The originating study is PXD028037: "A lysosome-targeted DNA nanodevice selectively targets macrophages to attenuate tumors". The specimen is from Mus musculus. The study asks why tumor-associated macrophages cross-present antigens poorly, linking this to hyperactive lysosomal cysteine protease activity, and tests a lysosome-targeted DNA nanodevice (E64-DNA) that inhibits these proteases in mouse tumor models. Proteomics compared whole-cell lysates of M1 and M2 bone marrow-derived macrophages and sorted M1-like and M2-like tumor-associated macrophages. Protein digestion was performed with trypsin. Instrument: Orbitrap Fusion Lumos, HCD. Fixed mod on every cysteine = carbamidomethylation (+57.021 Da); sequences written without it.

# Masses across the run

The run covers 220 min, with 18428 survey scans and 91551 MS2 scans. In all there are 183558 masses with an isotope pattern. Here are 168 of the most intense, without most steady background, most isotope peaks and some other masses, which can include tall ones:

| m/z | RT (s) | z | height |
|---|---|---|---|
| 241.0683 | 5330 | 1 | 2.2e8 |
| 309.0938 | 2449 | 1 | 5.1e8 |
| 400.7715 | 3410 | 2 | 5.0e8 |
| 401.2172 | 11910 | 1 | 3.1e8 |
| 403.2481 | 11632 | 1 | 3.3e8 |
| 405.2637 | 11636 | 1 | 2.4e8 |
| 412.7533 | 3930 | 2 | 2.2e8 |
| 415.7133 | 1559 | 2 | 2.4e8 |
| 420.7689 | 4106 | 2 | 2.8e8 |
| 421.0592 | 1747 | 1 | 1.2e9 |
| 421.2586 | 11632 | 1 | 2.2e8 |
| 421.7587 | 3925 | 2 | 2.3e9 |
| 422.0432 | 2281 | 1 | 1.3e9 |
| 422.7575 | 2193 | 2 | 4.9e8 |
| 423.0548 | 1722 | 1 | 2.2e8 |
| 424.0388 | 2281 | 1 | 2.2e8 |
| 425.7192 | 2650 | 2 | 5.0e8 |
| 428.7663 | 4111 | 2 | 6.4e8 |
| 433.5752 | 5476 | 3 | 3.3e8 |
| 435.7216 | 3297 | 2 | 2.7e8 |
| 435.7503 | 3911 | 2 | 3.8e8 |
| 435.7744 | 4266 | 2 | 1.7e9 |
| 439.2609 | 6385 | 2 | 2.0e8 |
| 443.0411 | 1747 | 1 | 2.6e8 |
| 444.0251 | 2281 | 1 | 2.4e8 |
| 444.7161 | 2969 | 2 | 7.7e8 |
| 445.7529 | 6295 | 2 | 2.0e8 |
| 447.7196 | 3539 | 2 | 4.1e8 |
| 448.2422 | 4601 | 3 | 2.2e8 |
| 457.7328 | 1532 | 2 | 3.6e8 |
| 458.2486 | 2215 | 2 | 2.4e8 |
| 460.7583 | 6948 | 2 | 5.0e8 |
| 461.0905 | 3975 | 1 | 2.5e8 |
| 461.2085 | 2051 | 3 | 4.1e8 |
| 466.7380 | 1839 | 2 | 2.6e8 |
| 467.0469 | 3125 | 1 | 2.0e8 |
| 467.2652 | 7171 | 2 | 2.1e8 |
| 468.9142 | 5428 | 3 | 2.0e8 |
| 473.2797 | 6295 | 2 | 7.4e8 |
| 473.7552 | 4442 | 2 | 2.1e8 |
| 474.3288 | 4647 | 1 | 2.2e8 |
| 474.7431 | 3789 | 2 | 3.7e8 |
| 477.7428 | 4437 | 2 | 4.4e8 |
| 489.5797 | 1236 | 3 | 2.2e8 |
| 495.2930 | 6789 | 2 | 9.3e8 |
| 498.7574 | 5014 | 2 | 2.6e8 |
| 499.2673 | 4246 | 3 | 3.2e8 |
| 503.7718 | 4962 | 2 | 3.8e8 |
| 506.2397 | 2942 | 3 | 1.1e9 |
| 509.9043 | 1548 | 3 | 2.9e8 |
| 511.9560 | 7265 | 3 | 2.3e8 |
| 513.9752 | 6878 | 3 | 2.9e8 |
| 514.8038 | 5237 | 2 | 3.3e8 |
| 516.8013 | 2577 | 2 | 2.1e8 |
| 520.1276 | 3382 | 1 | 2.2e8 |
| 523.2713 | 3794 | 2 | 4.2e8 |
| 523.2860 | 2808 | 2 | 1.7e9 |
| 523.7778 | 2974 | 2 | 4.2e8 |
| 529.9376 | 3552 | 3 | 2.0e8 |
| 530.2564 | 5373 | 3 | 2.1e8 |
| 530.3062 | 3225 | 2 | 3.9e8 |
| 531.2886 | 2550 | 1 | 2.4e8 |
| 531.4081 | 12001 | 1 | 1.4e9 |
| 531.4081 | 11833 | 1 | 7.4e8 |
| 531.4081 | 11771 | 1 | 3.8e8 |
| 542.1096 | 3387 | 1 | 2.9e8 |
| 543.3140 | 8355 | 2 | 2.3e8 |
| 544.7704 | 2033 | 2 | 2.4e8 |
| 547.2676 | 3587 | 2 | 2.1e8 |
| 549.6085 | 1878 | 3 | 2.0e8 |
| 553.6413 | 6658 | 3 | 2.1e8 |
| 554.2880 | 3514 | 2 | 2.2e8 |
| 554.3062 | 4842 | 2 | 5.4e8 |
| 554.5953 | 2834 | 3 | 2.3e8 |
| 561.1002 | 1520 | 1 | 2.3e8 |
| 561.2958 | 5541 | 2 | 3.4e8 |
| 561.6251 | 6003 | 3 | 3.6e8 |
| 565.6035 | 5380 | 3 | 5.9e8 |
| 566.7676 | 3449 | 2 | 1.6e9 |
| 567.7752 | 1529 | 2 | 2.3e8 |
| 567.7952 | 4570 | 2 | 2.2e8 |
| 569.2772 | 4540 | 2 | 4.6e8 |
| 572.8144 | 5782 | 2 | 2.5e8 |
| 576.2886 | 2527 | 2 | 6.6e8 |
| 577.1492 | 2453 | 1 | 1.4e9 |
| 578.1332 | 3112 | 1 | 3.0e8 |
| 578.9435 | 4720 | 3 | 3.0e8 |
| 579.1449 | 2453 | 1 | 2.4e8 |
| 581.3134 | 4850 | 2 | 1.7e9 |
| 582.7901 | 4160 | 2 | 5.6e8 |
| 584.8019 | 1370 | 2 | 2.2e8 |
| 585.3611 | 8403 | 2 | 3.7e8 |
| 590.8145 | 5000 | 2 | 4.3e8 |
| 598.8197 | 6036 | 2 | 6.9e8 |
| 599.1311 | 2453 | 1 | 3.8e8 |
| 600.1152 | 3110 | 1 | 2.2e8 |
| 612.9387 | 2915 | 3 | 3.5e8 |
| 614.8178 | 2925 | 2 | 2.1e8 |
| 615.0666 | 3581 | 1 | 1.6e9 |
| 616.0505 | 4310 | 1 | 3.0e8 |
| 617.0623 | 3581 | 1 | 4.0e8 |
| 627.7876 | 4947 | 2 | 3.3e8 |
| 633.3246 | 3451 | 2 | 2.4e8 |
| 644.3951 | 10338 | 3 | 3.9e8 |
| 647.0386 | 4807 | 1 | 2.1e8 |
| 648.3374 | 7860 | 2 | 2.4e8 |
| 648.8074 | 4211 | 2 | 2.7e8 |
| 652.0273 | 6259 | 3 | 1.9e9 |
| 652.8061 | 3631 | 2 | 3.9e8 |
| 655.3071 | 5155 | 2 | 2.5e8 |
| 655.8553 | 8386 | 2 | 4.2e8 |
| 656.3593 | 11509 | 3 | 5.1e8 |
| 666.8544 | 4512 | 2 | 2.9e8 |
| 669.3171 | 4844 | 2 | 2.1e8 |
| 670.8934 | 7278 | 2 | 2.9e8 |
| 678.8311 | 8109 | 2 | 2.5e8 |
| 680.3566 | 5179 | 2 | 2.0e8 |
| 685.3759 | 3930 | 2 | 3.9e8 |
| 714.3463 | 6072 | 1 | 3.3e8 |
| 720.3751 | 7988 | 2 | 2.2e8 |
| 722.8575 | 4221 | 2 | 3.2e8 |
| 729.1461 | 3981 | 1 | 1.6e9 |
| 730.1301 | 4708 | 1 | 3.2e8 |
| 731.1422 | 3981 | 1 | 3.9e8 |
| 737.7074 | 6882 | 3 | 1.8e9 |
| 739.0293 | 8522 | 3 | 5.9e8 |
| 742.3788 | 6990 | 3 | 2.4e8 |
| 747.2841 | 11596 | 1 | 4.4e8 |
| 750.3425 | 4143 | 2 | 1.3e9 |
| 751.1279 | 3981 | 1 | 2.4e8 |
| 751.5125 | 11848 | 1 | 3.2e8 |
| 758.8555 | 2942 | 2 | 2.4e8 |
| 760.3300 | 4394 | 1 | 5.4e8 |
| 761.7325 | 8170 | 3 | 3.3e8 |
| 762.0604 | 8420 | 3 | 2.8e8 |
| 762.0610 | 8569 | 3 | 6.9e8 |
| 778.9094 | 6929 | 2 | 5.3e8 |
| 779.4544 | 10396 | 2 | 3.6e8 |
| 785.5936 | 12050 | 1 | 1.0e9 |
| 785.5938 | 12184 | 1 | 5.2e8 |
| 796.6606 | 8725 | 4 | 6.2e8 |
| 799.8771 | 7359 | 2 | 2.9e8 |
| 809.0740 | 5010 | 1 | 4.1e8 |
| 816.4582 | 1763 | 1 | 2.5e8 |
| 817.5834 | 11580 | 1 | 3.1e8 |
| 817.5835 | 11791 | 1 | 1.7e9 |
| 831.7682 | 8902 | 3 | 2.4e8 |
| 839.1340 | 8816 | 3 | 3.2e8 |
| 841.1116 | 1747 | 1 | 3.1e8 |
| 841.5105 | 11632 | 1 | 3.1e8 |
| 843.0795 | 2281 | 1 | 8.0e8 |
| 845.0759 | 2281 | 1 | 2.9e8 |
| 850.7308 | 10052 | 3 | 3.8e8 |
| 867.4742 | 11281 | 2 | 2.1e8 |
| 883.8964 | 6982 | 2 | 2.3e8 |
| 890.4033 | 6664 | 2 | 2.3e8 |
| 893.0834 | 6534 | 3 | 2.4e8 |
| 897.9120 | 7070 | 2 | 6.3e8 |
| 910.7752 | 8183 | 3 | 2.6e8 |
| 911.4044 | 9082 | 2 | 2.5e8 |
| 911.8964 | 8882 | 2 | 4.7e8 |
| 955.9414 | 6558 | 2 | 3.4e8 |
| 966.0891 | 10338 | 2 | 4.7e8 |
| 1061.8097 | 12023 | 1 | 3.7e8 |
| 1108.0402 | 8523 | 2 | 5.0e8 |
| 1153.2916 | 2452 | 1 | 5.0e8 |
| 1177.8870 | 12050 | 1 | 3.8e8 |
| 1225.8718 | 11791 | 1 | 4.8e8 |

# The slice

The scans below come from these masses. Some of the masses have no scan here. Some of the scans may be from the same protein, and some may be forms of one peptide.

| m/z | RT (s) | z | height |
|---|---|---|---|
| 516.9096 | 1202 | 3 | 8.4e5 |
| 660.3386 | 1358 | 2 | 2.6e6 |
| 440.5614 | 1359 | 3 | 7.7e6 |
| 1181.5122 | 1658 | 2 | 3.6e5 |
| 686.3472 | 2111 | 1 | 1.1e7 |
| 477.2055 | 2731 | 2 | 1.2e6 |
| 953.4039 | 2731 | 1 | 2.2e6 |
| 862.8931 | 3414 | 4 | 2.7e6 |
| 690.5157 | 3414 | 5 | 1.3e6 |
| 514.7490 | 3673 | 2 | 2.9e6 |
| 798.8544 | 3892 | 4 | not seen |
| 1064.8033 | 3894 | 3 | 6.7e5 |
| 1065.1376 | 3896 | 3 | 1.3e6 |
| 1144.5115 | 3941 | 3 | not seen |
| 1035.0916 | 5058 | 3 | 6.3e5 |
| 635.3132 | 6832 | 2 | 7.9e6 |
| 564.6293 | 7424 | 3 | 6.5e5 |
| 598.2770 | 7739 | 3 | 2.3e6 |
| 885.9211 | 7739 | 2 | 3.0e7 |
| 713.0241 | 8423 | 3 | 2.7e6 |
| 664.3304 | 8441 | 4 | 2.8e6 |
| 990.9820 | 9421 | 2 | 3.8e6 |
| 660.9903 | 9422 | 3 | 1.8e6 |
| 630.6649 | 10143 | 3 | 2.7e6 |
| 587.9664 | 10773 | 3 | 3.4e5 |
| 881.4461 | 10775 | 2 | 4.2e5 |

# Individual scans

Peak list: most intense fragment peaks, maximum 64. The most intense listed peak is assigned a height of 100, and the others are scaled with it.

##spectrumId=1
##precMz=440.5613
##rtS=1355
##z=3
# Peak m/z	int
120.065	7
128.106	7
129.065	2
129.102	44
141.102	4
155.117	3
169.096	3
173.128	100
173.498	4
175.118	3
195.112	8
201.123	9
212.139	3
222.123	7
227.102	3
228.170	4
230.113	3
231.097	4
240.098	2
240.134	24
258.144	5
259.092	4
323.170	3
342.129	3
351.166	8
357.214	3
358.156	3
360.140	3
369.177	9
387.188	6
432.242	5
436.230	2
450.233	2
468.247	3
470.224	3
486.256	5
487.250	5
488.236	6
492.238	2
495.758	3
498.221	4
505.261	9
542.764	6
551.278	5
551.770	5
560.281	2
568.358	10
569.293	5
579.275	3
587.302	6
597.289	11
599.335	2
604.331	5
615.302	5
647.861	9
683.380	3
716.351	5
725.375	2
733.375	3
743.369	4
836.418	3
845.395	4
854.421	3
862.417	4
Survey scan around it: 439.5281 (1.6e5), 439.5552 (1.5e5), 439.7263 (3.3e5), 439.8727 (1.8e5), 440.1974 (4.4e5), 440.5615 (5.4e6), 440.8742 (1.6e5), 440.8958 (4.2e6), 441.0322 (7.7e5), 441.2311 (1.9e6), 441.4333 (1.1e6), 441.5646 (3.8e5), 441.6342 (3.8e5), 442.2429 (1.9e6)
Annotation: 120.07 y1 +T | 505.26 y4 +KEQ | 604.33 y5 +V | 733.38 y6 +E | 862.42 y7 +E | 495.76 y8^2 +K | 560.28 y9^2 +E | 201.12 b2 +SI | 587.30 b5 +EKE | 716.35 b6 +E | 230.11 y2-H2O | 231.10 y2-NH3 | 360.14 y3-NH3 | 487.25 y4-H2O | 488.24 y4-NH3 | 845.40 y7-NH3 | 551.28 y9-H2O^2 | 551.77 y9-NH3^2 | 569.29 b5-H2O | 173.13 a2 | 228.17 internal VK | 240.13 internal EK-H2O | 258.14 internal EK | 259.09 internal EE | 357.21 internal EVK | 369.18 internal EKE-H2O | 387.19 internal EKE | 486.26 internal KEEV
Top hit: SIEKEEVKEQT [0.99]

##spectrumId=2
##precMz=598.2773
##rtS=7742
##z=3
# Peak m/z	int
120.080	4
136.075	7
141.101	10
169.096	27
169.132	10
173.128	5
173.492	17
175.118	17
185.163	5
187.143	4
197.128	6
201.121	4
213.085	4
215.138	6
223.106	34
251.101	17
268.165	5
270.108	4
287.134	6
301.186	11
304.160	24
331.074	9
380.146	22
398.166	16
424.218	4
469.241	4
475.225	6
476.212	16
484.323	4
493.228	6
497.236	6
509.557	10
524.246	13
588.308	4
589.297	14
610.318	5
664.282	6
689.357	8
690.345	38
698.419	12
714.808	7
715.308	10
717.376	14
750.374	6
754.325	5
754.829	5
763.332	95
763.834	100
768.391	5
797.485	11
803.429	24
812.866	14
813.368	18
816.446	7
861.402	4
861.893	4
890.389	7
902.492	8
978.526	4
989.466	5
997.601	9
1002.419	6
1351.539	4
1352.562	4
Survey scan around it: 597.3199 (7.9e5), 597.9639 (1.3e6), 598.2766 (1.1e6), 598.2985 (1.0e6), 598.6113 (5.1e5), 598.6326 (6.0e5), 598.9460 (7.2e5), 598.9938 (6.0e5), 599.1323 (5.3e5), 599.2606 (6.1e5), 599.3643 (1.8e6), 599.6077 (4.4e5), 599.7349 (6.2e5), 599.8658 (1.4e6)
Annotation: 175.12 y1 +R | 524.25 y4 +SFD | 664.28 y11^2 | 714.81 y12^2 +T | 763.33 y13^2 +P | 812.87 y14^2 +V | 169.10 b2 +AP | 268.17 b3 +V | 754.33 y13-H2O^2 | 141.10 a2 | 120.08 imm(F) | 136.08 imm(Y) | 715.31 y12^2 M+1 | 754.83 y13-H2O^2 M+1 | 763.83 y13^2 M+1 | 813.37 y14^2 M+1
Top hit: APVPTGEVYFADSFDR with a sodium ion in place of a proton (+21.982 Da); the site is not settled [0.40]

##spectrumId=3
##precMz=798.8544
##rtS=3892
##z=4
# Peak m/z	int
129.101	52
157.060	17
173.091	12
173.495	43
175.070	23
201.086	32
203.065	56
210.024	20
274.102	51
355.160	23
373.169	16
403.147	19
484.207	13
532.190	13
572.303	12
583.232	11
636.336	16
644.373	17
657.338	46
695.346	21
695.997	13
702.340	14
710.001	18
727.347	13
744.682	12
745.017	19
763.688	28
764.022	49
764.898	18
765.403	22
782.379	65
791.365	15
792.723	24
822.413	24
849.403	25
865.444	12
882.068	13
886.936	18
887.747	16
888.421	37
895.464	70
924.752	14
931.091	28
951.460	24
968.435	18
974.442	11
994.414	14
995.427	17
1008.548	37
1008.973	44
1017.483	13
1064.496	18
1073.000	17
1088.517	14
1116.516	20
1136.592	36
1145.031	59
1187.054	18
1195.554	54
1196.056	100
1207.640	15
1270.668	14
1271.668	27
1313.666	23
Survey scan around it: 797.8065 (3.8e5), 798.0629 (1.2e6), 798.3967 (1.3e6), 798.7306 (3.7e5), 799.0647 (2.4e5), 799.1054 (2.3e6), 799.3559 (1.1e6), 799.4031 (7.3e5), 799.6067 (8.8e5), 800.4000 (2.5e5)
Annotation: 644.37 y5 | 1017.48 y8 +EED | 1088.52 y9 +A | 1313.67 y11 +PK | 657.34 y11^2 | 764.90 y13^2 +SK | 822.41 y14^2 +D | 886.94 y15^2 +E | 951.46 y16^2 +E | 1008.97 y17^2 +D | 1073.00 y18^2 +Q | 1116.52 y19^2 +S | 744.68 y19^3 | 1145.03 y20^2 +G | 763.69 y20^3 | 1195.55 y21^2 +T | 849.40 y23^3 +GV | 887.75 y24^3 +D | 203.07 b2 +SD | 274.10 b3 +A | 403.15 b4 +E | 532.19 b5 +E | 1064.50 y18-NH3^2 | 1187.05 y21-NH3^2 | 175.07 a2 | 373.17 internal DGVT | 745.02 y19^3 M+1 | 764.02 y20^3 M+1 | 765.40 y13^2 M+1 | 1196.06 y21^2 M+1
Top hit: SDAEEDGVTGSQDEEDSKPKAEEDEILNR [0.99]

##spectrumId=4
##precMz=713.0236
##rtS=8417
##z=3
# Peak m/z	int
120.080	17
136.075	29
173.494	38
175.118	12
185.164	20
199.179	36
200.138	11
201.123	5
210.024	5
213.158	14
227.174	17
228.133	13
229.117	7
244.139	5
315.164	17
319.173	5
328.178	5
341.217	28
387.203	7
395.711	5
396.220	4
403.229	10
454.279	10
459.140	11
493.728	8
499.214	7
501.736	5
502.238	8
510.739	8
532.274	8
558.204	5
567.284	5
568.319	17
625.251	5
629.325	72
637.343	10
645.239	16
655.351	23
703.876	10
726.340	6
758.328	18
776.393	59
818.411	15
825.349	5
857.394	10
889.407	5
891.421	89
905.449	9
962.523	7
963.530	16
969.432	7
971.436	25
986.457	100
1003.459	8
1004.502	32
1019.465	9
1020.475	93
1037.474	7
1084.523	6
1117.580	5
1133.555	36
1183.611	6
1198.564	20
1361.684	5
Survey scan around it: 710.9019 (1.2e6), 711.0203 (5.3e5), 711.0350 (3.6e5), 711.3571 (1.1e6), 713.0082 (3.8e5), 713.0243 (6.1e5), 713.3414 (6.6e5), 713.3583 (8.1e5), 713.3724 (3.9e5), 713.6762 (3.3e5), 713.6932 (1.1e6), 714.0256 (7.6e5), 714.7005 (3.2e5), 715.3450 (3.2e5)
Annotation: 175.12 y1 +R | 403.23 y3 +VE | 532.27 y4 +E | 629.33 y5 +P | 315.16 y5^2 | 776.39 y6 +F | 891.42 y7 +D | 1004.50 y8 +I | 1117.58 y9 +L | 244.14 b2 +RS | 454.28 b4 +PL | 568.32 b5 +N | 655.35 b6 +S | 328.18 b6^2 | 818.41 b7 +Y | 905.45 b8 +S | 1020.48 b9 +D | 510.74 b9^2 | 1133.56 b10 +L | 567.28 b10^2 | 1361.68 b12 +ID | 637.34 b6-H2O | 319.17 b6-H2O^2 | 1003.46 b9-NH3 | 501.74 b9-H2O^2 | 199.18 internal LI-CO | 200.14 internal LN-CO | 201.12 internal DL-CO | 227.17 internal LI | 228.13 internal LN | 229.12 internal DL | 120.08 imm(F) | 136.08 imm(Y)
Top hit: RSPLNSYSDLIDFPEVER [0.99]

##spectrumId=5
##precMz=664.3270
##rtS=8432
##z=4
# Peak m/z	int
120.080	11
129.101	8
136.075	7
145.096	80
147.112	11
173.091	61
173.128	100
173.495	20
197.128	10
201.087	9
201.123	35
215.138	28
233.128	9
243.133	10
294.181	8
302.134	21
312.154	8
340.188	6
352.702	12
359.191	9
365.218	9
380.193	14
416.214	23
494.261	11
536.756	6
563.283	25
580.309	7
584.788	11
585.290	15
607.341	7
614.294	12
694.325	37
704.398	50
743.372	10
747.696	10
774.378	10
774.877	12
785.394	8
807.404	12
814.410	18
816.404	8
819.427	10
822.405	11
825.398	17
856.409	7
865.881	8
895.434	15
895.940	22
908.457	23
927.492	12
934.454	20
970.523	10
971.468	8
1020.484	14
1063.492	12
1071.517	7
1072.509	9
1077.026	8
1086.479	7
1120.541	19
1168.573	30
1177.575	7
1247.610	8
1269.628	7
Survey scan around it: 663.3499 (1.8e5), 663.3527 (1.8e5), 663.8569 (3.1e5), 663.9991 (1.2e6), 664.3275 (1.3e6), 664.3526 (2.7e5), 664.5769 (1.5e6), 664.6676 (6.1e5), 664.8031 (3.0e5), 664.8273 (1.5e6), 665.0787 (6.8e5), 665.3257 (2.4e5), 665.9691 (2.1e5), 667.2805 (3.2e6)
Annotation: 147.11 y1 +K | 359.19 y3 +PD | 416.21 y4 +G | 563.28 y5 +F | 694.33 y6 +M | 807.40 y7 +I | 908.46 y8 +T | 1071.52 y9 +Y | 1168.57 y10 +P | 584.79 y10^2 | 1269.63 y11 +T | 825.40 y14^2 +HDK | 1020.48 y17^2 +DQF | 1077.03 y18^2 +L | 1120.54 y19^2 +S | 173.09 b2 +TA | 302.13 b3 +E | 129.10 y1-H2O | 816.40 y14-H2O^2 | 145.10 a2 | 173.13 internal LS-CO | 197.13 internal TI-H2O | 201.09 internal AE | 201.12 internal LS | 215.14 internal TI | 243.13 internal EL | 120.08 imm(F) | 136.08 imm(Y) | 585.29 y10^2 M+1
Top hit: TAELSLDQFHDKTPYTIMFGPDK [0.99]

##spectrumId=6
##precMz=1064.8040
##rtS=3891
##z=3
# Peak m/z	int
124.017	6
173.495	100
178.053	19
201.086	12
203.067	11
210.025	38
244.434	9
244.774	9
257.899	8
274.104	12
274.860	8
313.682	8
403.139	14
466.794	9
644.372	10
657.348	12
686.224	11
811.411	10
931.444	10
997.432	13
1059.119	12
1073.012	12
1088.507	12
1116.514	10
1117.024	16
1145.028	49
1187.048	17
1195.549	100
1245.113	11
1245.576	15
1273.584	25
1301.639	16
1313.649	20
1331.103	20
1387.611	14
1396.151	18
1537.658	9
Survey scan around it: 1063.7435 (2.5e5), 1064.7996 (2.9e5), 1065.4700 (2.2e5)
Same neutral mass as scan 3, at another charge and at about the same time. Shared peaks include that scan's y5, y9, y11, y11^2, y18^2, y19^2, y20^2 and y21^2.
Annotation: 644.37 y5 | 1088.51 y9 | 1313.65 y11 +PK | 657.35 y11^2 | 1073.01 y18^2 | 1116.51 y19^2 +S | 1145.03 y20^2 +G | 1195.55 y21^2 +T | 1273.58 y23^2 +GV | 1331.10 y24^2 +D | 203.07 b2 +SD | 274.10 b3 +A | 403.14 b4 +E | 313.68 y5-H2O^2 | 1187.05 y21-NH3^2 | 686.22 b7-H2O | 1059.12 prec-NH3^3 | 201.09 internal AE | 1117.02 y19^2 M+1
Top hit: SDAEEDGVTGSQDEEDSKPKAEEDEILNR [0.90]

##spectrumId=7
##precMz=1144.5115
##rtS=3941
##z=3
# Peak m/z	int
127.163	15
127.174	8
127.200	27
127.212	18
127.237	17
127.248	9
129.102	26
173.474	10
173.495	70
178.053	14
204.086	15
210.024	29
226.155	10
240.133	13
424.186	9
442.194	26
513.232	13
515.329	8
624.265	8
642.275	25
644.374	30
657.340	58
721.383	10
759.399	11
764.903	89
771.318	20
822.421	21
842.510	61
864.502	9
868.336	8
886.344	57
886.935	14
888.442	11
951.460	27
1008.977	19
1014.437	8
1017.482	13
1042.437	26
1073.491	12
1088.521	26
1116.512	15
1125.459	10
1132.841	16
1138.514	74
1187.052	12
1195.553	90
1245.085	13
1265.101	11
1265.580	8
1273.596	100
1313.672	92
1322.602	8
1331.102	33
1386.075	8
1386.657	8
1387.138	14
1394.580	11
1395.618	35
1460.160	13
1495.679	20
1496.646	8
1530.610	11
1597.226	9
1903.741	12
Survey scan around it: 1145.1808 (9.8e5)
Against scan 6, the neutral mass is about 239.12 Da heavier. Recurring here: scan 6's y5, y9, y11, y11^2, y19^2, y21^2, y23^2 and y24^2. Shifted by that mass: scan 6's b2 to 442.19 (b4 here), b3 to 513.23 (b5 here), b4 to 642.28 (b6 here).
Annotation: 515.33 y4 | 644.37 y5 +E | 759.40 y6 +D | 888.44 y7 +E | 1017.48 y8 +E | 1088.52 y9 +A | 1313.67 y11 +PK | 657.34 y11^2 | 721.38 y12^2 +K | 764.90 y13^2 +S | 822.42 y14^2 +D | 886.94 y15^2 +E | 951.46 y16^2 +E | 1008.98 y17^2 +D | 1116.51 y19^2 +SQ | 1195.55 y21^2 +TG | 1245.09 y22^2 +V | 1273.60 y23^2 +G | 1331.10 y24^2 +D | 1395.62 y25^2 +E | 1460.16 y26^2 +E | 1495.68 y27^2 +A | 240.13 b2 +[-17.0265]-QK | 442.19 b4 +SD | 513.23 b5 +A | 642.28 b6 +E | 771.32 b7 +E | 886.34 b8 +D | 1042.44 b10 +GV | 1530.61 b15 | 1903.74 b18 +EED | 1394.58 b26^2 | 1187.05 y21-NH3^2 | 1265.10 y23-NH3^2 | 1322.60 y24-NH3^2 | 1387.14 y25-NH3^2 | 424.19 b4-H2O | 624.27 b6-H2O | 868.34 b8-H2O | 1125.46 b11-H2O | 1386.08 b26-NH3^2 | 1014.44 a10 | 1138.51 prec-H2O^3 | 226.16 internal KP
Top hit: [-17.0265]-QKSDAEEDGVTGSQDEEDSKPKAEEDEILNR [0.99]

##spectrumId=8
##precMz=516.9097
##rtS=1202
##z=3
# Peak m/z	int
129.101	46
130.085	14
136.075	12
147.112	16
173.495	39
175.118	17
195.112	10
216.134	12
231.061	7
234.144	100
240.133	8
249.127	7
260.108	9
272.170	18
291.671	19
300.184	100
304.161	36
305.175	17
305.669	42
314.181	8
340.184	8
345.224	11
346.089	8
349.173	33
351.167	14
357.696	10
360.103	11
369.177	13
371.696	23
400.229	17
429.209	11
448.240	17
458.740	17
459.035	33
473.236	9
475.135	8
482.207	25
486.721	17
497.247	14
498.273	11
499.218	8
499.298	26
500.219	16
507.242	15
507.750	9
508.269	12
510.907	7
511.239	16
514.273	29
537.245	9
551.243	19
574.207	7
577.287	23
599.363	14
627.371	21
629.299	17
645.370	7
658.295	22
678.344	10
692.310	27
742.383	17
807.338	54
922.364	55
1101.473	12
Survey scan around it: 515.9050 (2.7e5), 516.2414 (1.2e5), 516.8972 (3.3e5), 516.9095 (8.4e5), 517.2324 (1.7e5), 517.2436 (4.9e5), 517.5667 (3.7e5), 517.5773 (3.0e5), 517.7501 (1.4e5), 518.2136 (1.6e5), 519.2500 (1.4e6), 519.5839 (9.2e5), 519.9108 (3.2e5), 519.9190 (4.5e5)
Annotation: no ion series assigned
Top hit: none found

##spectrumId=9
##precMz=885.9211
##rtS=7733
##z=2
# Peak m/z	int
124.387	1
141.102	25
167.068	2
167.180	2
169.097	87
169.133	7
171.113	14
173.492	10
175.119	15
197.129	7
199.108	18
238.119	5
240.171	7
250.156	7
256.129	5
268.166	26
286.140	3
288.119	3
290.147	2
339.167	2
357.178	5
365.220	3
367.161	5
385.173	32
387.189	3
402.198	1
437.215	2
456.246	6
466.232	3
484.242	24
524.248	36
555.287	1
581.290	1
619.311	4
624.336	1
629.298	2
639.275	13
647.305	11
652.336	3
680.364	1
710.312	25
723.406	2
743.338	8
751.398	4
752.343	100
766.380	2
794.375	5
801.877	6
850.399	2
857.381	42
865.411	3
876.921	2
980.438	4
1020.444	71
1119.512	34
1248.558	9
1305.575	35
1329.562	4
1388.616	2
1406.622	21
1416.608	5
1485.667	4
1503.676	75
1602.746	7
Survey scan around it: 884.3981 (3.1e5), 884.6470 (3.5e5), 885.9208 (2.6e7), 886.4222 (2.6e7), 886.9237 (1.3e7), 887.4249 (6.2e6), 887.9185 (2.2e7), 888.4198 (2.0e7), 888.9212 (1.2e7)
Annotation: 175.12 y1 +R | 290.15 y2 +D | 437.22 y3 +F | 524.25 y4 +S | 639.28 y5 +D | 710.31 y6 +A | 857.38 y7 +F | 1020.44 y8 +Y | 1119.51 y9 +V | 1248.56 y10 +E | 1305.58 y11 +G | 1406.62 y12 +T | 1503.68 y13 +P | 752.34 y13^2 | 1602.75 y14 +V | 801.88 y14^2 | 850.40 y15^2 +P | 169.10 b2 +AP | 268.17 b3 +V | 365.22 b4 +P | 652.34 b7 +TGE | 751.40 b8 +V | 1388.62 y12-H2O | 1485.67 y13-H2O | 743.34 y13-H2O^2 | 250.16 b3-H2O | 141.10 a2 | 240.17 a3 | 624.34 a7 | 723.41 a8 | 876.92 prec-H2O^2 | 169.13 internal PV-CO | 171.11 internal PT-CO | 197.13 internal PV | 199.11 internal PT | 238.12 internal PTG-H2O | 256.13 internal PTG | 286.14 internal GEV | 288.12 internal TGE | 385.17 internal PTGE | 387.19 internal TGEV | 484.24 internal PTGEV | 581.29 internal PVPTGE | 647.31 internal PTGEVY
Top hit: APVPTGEVYFADSFDR [0.99]

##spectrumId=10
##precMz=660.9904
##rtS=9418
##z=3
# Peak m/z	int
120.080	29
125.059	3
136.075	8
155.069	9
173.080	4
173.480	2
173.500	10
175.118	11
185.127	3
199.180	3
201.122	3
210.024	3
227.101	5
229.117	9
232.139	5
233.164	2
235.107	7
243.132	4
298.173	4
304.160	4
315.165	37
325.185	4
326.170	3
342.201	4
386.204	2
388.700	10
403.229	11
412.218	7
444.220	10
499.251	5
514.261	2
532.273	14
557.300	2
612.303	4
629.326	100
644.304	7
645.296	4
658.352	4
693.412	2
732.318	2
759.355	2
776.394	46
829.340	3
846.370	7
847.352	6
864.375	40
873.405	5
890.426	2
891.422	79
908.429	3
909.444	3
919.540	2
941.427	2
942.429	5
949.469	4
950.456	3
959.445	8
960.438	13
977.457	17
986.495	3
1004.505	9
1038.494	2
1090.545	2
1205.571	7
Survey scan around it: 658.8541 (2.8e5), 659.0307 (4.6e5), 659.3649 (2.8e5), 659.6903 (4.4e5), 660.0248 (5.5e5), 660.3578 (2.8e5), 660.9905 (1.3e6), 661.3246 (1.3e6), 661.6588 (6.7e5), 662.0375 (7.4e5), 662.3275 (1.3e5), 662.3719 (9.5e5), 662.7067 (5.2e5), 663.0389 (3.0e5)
Relative to scan 4, this peptide measures about 156.10 Da lighter. The peaks in common include scan 4's y1, y3, y4, y5, y5^2, y6, y7 and y8. Moved by the same mass: scan 4's b4 to 298.17 (b3 here), b5 to 412.22 (b4 here), b6 to 499.25 (b5 here), b9 to 864.38 (b8 here), b10 to 977.46 (b9 here).
Annotation: 175.12 y1 +R | 304.16 y2 +E | 403.23 y3 +V | 532.27 y4 +E | 629.33 y5 +P | 315.17 y5^2 | 776.39 y6 +F | 388.70 y6^2 | 891.42 y7 +D | 1004.51 y8 +I | 298.17 b3 +SPL | 412.22 b4 +N | 499.25 b5 +S | 864.38 b8 +YSD | 977.46 b9 +L | 1090.55 b10 +I | 1205.57 b11 +D | 386.20 y3-NH3 | 514.26 y4-H2O | 612.30 y5-NH3 | 873.41 y7-H2O | 986.50 y8-H2O | 890.43 y15-NH3^2 | 644.30 b6-H2O | 645.30 b6-NH3 | 732.32 b7-NH3 | 846.37 b8-H2O | 847.35 b8-NH3 | 959.45 b9-H2O | 960.44 b9-NH3 | 201.12 internal DL-CO | 227.10 internal PE | 229.12 internal DL | 325.19 internal PLN | 326.17 internal PEV | 342.20 internal DLI | 120.08 imm(F) | 136.08 imm(Y)
Top hit: SPLNSYSDLIDFPEVER [0.99]

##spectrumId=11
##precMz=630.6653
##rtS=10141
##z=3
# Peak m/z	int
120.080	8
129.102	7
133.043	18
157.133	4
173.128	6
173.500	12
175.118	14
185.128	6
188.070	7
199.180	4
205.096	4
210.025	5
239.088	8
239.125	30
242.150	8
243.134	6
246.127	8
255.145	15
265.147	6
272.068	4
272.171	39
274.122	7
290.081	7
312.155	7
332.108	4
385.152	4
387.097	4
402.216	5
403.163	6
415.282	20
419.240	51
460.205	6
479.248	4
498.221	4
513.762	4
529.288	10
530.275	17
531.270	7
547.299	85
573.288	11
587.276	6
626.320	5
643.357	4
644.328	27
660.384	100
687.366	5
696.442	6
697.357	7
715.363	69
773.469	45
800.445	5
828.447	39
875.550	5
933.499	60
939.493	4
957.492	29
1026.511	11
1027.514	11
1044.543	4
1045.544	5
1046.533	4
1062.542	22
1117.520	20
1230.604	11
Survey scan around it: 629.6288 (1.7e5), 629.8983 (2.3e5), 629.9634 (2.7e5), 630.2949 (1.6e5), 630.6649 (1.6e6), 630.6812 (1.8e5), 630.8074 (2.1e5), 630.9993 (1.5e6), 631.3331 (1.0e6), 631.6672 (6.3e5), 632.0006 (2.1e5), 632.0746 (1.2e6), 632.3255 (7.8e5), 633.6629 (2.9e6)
Annotation: 175.12 y1 +R | 272.17 y2 +P | 419.24 y3 +F | 547.30 y4 +Q | 660.38 y5 +L | 773.47 y6 +L | 933.50 y7 +C | 1062.54 y8 +E | 460.21 b4 | 573.29 b5 +L | 644.33 b6 +A | 715.36 b7 +A | 828.45 b8 +L | 957.49 b9 +E | 479.25 b9^2 | 1117.52 b10 +C | 1230.60 b11 +L | 255.15 y2-NH3 | 402.22 y3-NH3 | 529.29 y4-H2O | 530.28 y4-NH3 | 643.36 y5-NH3 | 626.32 b6-H2O | 697.36 b7-H2O | 687.37 a7 | 157.13 internal LA-CO | 185.13 internal LA | 242.15 internal LQ | 243.13 internal LE | 246.13 internal CL-CO | 272.07 internal EC-H2O | 274.12 internal CL | 290.08 internal EC | 332.11 internal SED | 385.15 internal LEC-H2O | 403.16 internal LEC | 120.08 imm(F) | 133.04 imm(C(cam))
Top hit: KSEDLAALECLLQFPR [0.99]

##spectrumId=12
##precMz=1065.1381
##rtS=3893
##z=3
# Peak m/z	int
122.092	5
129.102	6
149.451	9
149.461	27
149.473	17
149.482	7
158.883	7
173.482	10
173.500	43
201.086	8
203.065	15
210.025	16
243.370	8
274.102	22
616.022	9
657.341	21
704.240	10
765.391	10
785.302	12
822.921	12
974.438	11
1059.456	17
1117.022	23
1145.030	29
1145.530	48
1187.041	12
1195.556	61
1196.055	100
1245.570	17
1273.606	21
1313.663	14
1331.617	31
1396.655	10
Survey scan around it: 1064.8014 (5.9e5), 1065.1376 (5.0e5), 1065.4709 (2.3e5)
Annotation: 1313.66 y11 | 657.34 y11^2 | 1145.03 y20^2 | 1195.56 y21^2 +T | 1273.61 y23^2 +GV | 203.07 b2 +SD | 274.10 b3 +A | 704.24 b7 | 1187.04 y21-NH3^2 | 785.30 b8-H2O | 1145.53 y20^2 M+1 | 1196.06 y21^2 M+1
Top hit: SDAEEDGVTGSQDEEDSKPKAEEDEILNR via the M+1 peak [0.90]

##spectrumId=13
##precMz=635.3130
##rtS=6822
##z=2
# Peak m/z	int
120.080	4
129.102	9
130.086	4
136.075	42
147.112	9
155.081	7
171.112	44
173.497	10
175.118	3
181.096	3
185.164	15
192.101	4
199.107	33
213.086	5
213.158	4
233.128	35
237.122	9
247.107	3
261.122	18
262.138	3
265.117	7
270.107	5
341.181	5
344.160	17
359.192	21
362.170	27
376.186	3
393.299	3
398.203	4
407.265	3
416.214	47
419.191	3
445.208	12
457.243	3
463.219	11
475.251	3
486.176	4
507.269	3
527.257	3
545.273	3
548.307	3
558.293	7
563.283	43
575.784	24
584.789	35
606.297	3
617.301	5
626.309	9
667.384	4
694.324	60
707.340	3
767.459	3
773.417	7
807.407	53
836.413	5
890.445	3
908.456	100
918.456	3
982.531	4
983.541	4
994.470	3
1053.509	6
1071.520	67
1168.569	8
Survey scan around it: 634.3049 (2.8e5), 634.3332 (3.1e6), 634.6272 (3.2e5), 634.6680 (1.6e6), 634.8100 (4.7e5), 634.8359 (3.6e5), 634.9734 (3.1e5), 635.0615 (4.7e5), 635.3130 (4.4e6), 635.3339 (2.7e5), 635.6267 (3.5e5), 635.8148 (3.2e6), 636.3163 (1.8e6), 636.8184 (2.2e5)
Compared with scan 5, the neutral mass is about 1384.67 Da lighter. Shared peaks include that scan's y4, y5, y6, y7, y8, y9, y10 and y10^2.
Annotation: 147.11 y1 +K | 262.14 y2 +D | 359.19 y3 +P | 416.21 y4 +G | 563.28 y5 +F | 694.32 y6 +M | 807.41 y7 +I | 908.46 y8 +T | 1071.52 y9 +Y | 1168.57 y10 +P | 584.79 y10^2 | 199.11 b2 +TP | 362.17 b3 +Y | 463.22 b4 +T | 707.34 b6 +IM | 129.10 y1-H2O | 130.09 y1-NH3 | 341.18 y3-H2O | 398.20 y4-H2O | 545.27 y5-H2O | 890.45 y8-H2O | 1053.51 y9-H2O | 527.26 y9-H2O^2 | 575.78 y10-H2O^2 | 181.10 b2-H2O | 344.16 b3-H2O | 445.21 b4-H2O | 558.29 b5-H2O | 171.11 a2 | 626.31 prec-H2O^2 | 155.08 internal GP | 213.09 internal PD | 233.13 internal PY-CO | 237.12 internal YT-CO | 247.11 internal YT-H2O | 261.12 internal PY | 265.12 internal YT | 270.11 internal GPD | 475.25 internal PYTI | 606.30 internal PYTIM | 120.08 imm(F) | 136.08 imm(Y)
Top hit: TPYTIMFGPDK [0.99]

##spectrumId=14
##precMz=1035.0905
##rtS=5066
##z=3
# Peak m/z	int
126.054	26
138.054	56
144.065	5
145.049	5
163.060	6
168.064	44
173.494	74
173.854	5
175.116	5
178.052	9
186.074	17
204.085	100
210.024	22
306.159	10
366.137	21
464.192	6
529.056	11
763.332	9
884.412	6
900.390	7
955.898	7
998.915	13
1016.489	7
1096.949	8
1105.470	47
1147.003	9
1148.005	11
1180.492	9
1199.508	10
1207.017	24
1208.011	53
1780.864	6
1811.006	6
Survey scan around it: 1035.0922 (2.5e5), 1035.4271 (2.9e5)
Annotation: 175.12 y1 +R | 464.19 y3 +EC | 763.33 y6 +GEL | 900.39 y7 +H | 998.92 y16^2 | 138.05 oxonium HexNAc fragment | 144.07 oxonium HexNAc fragment | 168.06 oxonium HexNAc-2H2O | 186.07 oxonium HexNAc-H2O | 204.09 oxonium HexNAc | 366.14 oxonium HexHexNAc | 1105.47 Y0^2 | 1207.02 Y1^2
Top hit: N[+892.3172]VSGTWEFTCQHGELECR via the M+1 peak [0.90]

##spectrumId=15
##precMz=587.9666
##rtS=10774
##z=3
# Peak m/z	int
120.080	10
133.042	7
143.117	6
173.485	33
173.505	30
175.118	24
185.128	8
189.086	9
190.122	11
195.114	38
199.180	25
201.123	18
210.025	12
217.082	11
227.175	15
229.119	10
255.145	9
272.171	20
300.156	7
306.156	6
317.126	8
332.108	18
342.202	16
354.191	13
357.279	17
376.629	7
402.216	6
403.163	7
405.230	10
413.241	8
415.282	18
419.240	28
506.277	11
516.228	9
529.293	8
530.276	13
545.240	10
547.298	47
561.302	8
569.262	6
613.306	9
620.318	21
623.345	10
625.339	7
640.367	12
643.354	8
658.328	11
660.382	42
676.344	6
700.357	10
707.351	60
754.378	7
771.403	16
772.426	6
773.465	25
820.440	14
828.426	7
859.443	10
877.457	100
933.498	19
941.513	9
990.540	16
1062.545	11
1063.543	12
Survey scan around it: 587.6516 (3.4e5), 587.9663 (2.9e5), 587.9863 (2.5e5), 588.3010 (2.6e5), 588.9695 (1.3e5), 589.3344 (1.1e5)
Compared with scan 11, the neutral mass is about 128.10 Da lighter. Shared peaks include that scan's y1, y2, y3, y4, y5, y6, y7 and y8. Shifted by that mass: scan 11's b4 to 332.11 (b3 here), b6 to 516.23 (b5 here), b8 to 700.36 (b7 here).
Annotation: 175.12 y1 +R | 272.17 y2 +P | 419.24 y3 +F | 547.30 y4 +Q | 660.38 y5 +L | 773.47 y6 +L | 933.50 y7 +C | 1062.55 y8 +E | 217.08 b2 +SE | 332.11 b3 +D | 516.23 b5 +LA | 700.36 b7 +AL | 255.15 y2-NH3 | 402.22 y3-NH3 | 530.28 y4-NH3 | 643.35 y5-NH3 | 569.26 b6-H2O | 189.09 a2 | 300.16 internal DLA | 403.16 internal LEC | 120.08 imm(F) | 133.04 imm(C(cam)) | 1063.54 y8 M+1
Top hit: SEDLAALECLLQFPR [0.99]
Probably mixed in: ILDIANMLGLSNTVMR, charge 3, m/z 587.65; its peaks: 227.18 b2 | 306.16 y2 | 342.20 b3 | 405.23 y3 | 506.28 y4 | 620.32 y5 | 640.37 b6 | 707.35 y6 | 771.40 b7 | 877.46 y8 | 941.51 b9 | 990.54 y9

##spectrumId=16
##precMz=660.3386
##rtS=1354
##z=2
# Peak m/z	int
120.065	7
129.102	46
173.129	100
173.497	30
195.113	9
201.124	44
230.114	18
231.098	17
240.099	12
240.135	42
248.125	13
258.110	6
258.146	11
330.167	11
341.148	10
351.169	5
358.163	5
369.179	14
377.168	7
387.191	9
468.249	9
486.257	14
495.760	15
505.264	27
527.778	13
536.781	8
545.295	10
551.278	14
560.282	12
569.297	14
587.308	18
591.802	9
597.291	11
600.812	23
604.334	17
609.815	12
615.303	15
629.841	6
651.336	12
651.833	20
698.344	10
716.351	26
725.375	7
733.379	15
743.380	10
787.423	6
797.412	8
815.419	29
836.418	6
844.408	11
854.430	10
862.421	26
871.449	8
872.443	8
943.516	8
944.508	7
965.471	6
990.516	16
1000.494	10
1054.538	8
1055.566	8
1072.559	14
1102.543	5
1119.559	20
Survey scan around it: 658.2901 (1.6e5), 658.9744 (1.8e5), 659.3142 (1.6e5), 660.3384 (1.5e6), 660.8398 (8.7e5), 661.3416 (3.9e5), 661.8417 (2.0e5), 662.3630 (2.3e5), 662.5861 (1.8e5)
Same neutral mass as scan 1, at another charge and at about the same time. Recurring here: scan 1's b6, y1, y4, y5, y6, y7, y8^2 and y9^2.
Annotation: 120.07 y1 +T | 248.13 y2 +Q | 377.17 y3 +E | 505.26 y4 +K | 604.33 y5 +V | 733.38 y6 +E | 862.42 y7 +E | 990.52 y8 +K | 495.76 y8^2 | 1119.56 y9 +E | 560.28 y9^2 | 201.12 b2 +SI | 330.17 b3 +E | 587.31 b5 +KE | 716.35 b6 +E | 815.42 b7 +V | 943.52 b8 +K | 1072.56 b9 +E | 536.78 b9^2 | 600.81 b10^2 +Q | 230.11 y2-H2O | 231.10 y2-NH3 | 844.41 y7-H2O | 1102.54 y9-NH3 | 551.28 y9-H2O^2 | 569.30 b5-H2O | 698.34 b6-H2O | 797.41 b7-H2O | 1054.54 b9-H2O | 527.78 b9-H2O^2 | 591.80 b10-H2O^2 | 173.13 a2 | 787.42 a7 | 651.34 prec-H2O^2 | 651.83 prec-NH3^2 | 240.10 internal EQ-H2O | 240.14 internal EK-H2O | 258.11 internal EQ | 258.15 internal EK | 358.16 internal EEV | 369.18 internal EKE-H2O | 387.19 internal EKE | 486.26 internal KEEV
Top hit: SIEKEEVKEQT [0.99]

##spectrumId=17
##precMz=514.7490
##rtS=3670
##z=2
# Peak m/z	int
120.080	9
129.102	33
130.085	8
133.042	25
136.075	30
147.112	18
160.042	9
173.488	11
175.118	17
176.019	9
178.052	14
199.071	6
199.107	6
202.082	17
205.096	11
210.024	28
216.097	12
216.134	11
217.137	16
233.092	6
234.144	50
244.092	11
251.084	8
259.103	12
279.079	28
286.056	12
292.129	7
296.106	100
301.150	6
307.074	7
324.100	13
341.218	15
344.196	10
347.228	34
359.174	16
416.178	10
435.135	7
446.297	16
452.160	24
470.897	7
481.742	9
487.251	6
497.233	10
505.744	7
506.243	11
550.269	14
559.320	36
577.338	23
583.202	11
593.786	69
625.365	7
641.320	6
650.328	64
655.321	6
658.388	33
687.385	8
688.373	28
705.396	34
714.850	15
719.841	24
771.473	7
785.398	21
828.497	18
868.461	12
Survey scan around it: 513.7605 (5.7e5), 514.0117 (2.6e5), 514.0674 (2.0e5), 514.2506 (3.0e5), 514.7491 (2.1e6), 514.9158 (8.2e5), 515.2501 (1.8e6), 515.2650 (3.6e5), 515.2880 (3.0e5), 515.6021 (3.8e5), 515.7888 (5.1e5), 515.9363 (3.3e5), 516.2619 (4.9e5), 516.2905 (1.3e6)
Annotation: 147.11 y1 +K | 234.14 y2 +S | 347.23 y3 +I | 446.30 y4 +V | 577.34 y5 +M | 705.40 y6 +Q | 868.46 y7 +Y | 324.10 b2 +CY | 452.16 b3 +Q | 583.20 b4 +M | 129.10 y1-H2O | 130.09 y1-NH3 | 216.13 y2-H2O | 559.32 y5-H2O | 687.39 y6-H2O | 688.37 y6-NH3 | 344.20 y6-H2O^2 | 435.14 b3-NH3 | 133.04 a1 | 296.11 a2 | 505.74 prec-H2O^2 | 292.13 internal YQ | 359.17 internal QMV | 136.08 imm(Y)
Top hit: CYQMVISK [0.99]

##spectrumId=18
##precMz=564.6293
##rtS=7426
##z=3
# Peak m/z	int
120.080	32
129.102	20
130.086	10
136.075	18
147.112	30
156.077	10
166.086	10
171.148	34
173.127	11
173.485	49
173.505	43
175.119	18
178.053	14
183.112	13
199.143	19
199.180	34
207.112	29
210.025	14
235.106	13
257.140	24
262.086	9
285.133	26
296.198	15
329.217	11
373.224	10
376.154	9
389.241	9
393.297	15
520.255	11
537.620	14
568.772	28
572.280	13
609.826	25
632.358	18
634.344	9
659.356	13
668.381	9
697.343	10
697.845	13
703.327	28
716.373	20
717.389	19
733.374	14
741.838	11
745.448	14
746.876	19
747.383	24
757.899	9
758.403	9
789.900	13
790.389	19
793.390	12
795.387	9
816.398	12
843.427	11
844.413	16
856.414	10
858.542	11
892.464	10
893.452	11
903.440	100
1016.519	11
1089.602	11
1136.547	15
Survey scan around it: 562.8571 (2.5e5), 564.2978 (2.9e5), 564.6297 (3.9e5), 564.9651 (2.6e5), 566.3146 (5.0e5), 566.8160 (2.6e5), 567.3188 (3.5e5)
Annotation: 147.11 y1 +K | 389.24 y3 +LE | 632.36 y5 +DK | 745.45 y6 +L | 373.22 y6^2 | 858.54 y7 +L | 1089.60 y9 +AC | 609.83 y10^2 +E | 659.36 y11^2 +V | 789.90 y13^2 +NM[+15.9949] | 129.10 y1-H2O | 130.09 y1-NH3 | 757.90 y13-CH4SO^2 | 758.40 y13-CH4SO^2 M+1
Top hit: LNM[+15.9949]VEACLLDKLEK [0.90]

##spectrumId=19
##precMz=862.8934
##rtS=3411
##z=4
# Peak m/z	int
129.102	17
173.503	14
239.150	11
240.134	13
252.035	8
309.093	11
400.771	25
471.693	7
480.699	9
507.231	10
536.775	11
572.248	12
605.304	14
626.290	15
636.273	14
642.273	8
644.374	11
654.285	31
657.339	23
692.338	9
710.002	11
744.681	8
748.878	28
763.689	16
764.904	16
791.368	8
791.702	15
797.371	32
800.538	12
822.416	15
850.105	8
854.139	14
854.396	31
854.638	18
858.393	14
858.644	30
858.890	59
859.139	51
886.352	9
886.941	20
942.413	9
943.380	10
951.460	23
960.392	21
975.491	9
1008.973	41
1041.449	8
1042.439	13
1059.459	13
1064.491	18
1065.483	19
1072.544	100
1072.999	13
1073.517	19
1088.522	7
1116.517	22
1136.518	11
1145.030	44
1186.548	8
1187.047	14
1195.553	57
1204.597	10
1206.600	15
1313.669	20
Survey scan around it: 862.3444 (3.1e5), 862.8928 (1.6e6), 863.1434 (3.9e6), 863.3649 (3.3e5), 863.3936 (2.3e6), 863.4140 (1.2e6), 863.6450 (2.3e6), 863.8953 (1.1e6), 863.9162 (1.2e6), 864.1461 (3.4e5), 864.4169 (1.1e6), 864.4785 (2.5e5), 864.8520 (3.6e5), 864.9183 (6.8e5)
Relative to scan 7, the neutral mass is about 17.03 Da heavier. Shared peaks include scan 7's y11^2, y13^2, y14^2, y15^2, y16^2, y17^2, y19^2 and y21^2. Moved by the same mass: scan 7's b10 to 1059.46.
Annotation: 644.37 y5 | 1088.52 y9 | 1313.67 y11 +PK | 657.34 y11^2 | 764.90 y13^2 +SK | 822.42 y14^2 +D | 886.94 y15^2 +E | 951.46 y16^2 +E | 1008.97 y17^2 +D | 1073.00 y18^2 +Q | 1116.52 y19^2 +S | 744.68 y19^3 | 1145.03 y20^2 +G | 763.69 y20^3 | 1195.55 y21^2 +T | 797.37 y21^3 | 960.39 b9 | 480.70 b9^2 | 1059.46 b10 +V | 1064.49 y18-NH3^2 | 1136.52 y20-NH3^2 | 1186.55 y21-H2O^2 | 1187.05 y21-NH3^2 | 239.15 b2-H2O | 240.13 b2-NH3 | 642.27 b6-NH3 | 471.69 b9-H2O^2 | 1041.45 b10-H2O | 1042.44 b10-NH3 | 572.25 b11-NH3^2 | 858.39 prec-H2O^4 | 858.64 prec-NH3^4 | 858.89 prec-NH3^4 M+1 | 859.14 prec-NH3^4 M+2
Top hit: QKSDAEEDGVTGSQDEEDSKPKAEEDEILNR [0.90]

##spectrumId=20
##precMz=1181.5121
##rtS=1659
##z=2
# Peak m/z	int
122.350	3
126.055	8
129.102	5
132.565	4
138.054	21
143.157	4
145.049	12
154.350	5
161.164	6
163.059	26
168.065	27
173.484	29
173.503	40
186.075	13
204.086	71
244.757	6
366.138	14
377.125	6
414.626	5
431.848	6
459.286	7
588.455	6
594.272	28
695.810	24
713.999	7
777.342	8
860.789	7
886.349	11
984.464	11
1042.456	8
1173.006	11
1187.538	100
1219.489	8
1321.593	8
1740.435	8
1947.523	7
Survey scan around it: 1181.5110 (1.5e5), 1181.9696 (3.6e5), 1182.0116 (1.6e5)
Annotation: 459.29 y4 | 886.35 b8 | 129.10 y1-H2O | 1173.01 prec-NH3^2
Top hit: [-17.0265]-QKSDAEEDGVTGSQDEEDSKPK [0.60]

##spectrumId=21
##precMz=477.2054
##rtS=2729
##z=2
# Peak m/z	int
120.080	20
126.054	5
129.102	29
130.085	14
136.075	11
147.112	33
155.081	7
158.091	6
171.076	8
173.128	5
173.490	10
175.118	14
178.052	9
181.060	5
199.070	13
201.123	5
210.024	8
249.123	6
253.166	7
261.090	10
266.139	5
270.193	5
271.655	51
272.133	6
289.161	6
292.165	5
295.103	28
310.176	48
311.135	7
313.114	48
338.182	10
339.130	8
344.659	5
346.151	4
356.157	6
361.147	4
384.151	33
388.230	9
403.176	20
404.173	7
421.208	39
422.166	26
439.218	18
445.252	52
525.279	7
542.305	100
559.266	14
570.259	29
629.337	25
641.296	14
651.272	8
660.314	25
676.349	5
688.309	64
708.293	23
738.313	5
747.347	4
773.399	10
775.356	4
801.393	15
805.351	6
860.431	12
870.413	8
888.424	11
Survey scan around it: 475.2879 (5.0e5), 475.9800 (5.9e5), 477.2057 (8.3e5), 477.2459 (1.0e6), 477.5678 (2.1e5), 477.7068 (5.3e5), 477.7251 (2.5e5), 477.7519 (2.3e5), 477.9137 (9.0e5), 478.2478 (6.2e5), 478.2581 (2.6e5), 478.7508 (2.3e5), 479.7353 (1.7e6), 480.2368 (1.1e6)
Annotation: 147.11 y1 +K | 310.18 y2 +Y | 439.22 y3 +E | 570.26 y4 +M | 641.30 y5 +A | 199.07 b2 +[-17.0265]-QS | 313.11 b3 +N | 384.15 b4 +A | 129.10 y1-H2O | 130.09 y1-NH3 | 292.17 y2-H2O | 421.21 y3-H2O | 738.31 y6-NH3 | 181.06 b2-H2O | 295.10 b3-H2O | 171.08 a2 | 356.16 a4 | 136.08 imm(Y)
Top hit: [-17.0265]-QSNAMEYK [0.99]

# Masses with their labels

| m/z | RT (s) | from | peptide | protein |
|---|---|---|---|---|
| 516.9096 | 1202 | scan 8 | not assigned | - |
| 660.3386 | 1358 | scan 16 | SIEKEEVKEQT | Ifit3 |
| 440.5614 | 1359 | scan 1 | SIEKEEVKEQT | Ifit3 |
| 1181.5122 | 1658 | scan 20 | [-17.0265]-QKSDAEEDGVTGSQDEEDSKPK (uncertain) | Canx, if the peptide is right |
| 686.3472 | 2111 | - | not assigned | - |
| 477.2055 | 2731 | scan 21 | [-17.0265]-QSNAMEYK | Canx |
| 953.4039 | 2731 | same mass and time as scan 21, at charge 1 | [-17.0265]-QSNAMEYK | Canx |
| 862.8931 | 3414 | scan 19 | QKSDAEEDGVTGSQDEEDSKPKAEEDEILNR | Canx |
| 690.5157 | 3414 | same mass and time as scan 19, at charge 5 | QKSDAEEDGVTGSQDEEDSKPKAEEDEILNR | Canx |
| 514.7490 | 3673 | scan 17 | CYQMVISK | Ifit3 |
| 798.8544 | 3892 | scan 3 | SDAEEDGVTGSQDEEDSKPKAEEDEILNR | Canx |
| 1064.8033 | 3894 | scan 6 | SDAEEDGVTGSQDEEDSKPKAEEDEILNR | Canx |
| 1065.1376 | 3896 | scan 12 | SDAEEDGVTGSQDEEDSKPKAEEDEILNR via the M+1 peak | Canx |
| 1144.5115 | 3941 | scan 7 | [-17.0265]-QKSDAEEDGVTGSQDEEDSKPKAEEDEILNR | Canx |
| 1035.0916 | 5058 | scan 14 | N[+892.3172]VSGTWEFTCQHGELECR via the M+1 peak | Ifi30 |
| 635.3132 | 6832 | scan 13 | TPYTIMFGPDK | Canx |
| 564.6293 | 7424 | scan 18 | LNM[+15.9949]VEACLLDKLEK | Ifi30 |
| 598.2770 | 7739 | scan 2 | APVPTGEVYFADSFDR plus a sodium ion in place of a proton (+21.982 Da), site not determined (only a guess) | Canx, if the peptide is right |
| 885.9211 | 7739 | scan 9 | APVPTGEVYFADSFDR | Canx |
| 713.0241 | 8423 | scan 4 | RSPLNSYSDLIDFPEVER | Ifit3 |
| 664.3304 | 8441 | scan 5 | TAELSLDQFHDKTPYTIMFGPDK | Canx |
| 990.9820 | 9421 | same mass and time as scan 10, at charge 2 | SPLNSYSDLIDFPEVER | Ifit3 |
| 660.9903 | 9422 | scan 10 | SPLNSYSDLIDFPEVER | Ifit3 |
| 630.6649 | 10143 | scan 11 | KSEDLAALECLLQFPR | Ifit3 |
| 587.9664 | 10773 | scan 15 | SEDLAALECLLQFPR | Ifit3 |
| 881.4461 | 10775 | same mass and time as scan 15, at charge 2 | SEDLAALECLLQFPR | Ifit3 |

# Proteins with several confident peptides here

- Scans 1, 4, 10, 11, 15, 16 and 17: 6 peptides of Interferon-induced protein with tetratricopeptide repeats 3 (Ifit3, Q64345). These scans cover residues 326-351, 374-389 and 393-403 of its 403 residues.
- Scans 3, 5, 6, 7, 9, 12, 13, 19 and 21: 6 peptides of Calnexin (Canx, P35564). These scans cover residues 63-78, 172-194, 509-516 and 551-581 of its 591 residues. Scans 2 and 20 may belong here too.
- Scans 14 and 18: 2 peptides of Gamma-interferon-inducible lysosomal thiol reductase (Ifi30, Q9ESY9). These scans cover residues 105-136 of its 248 residues.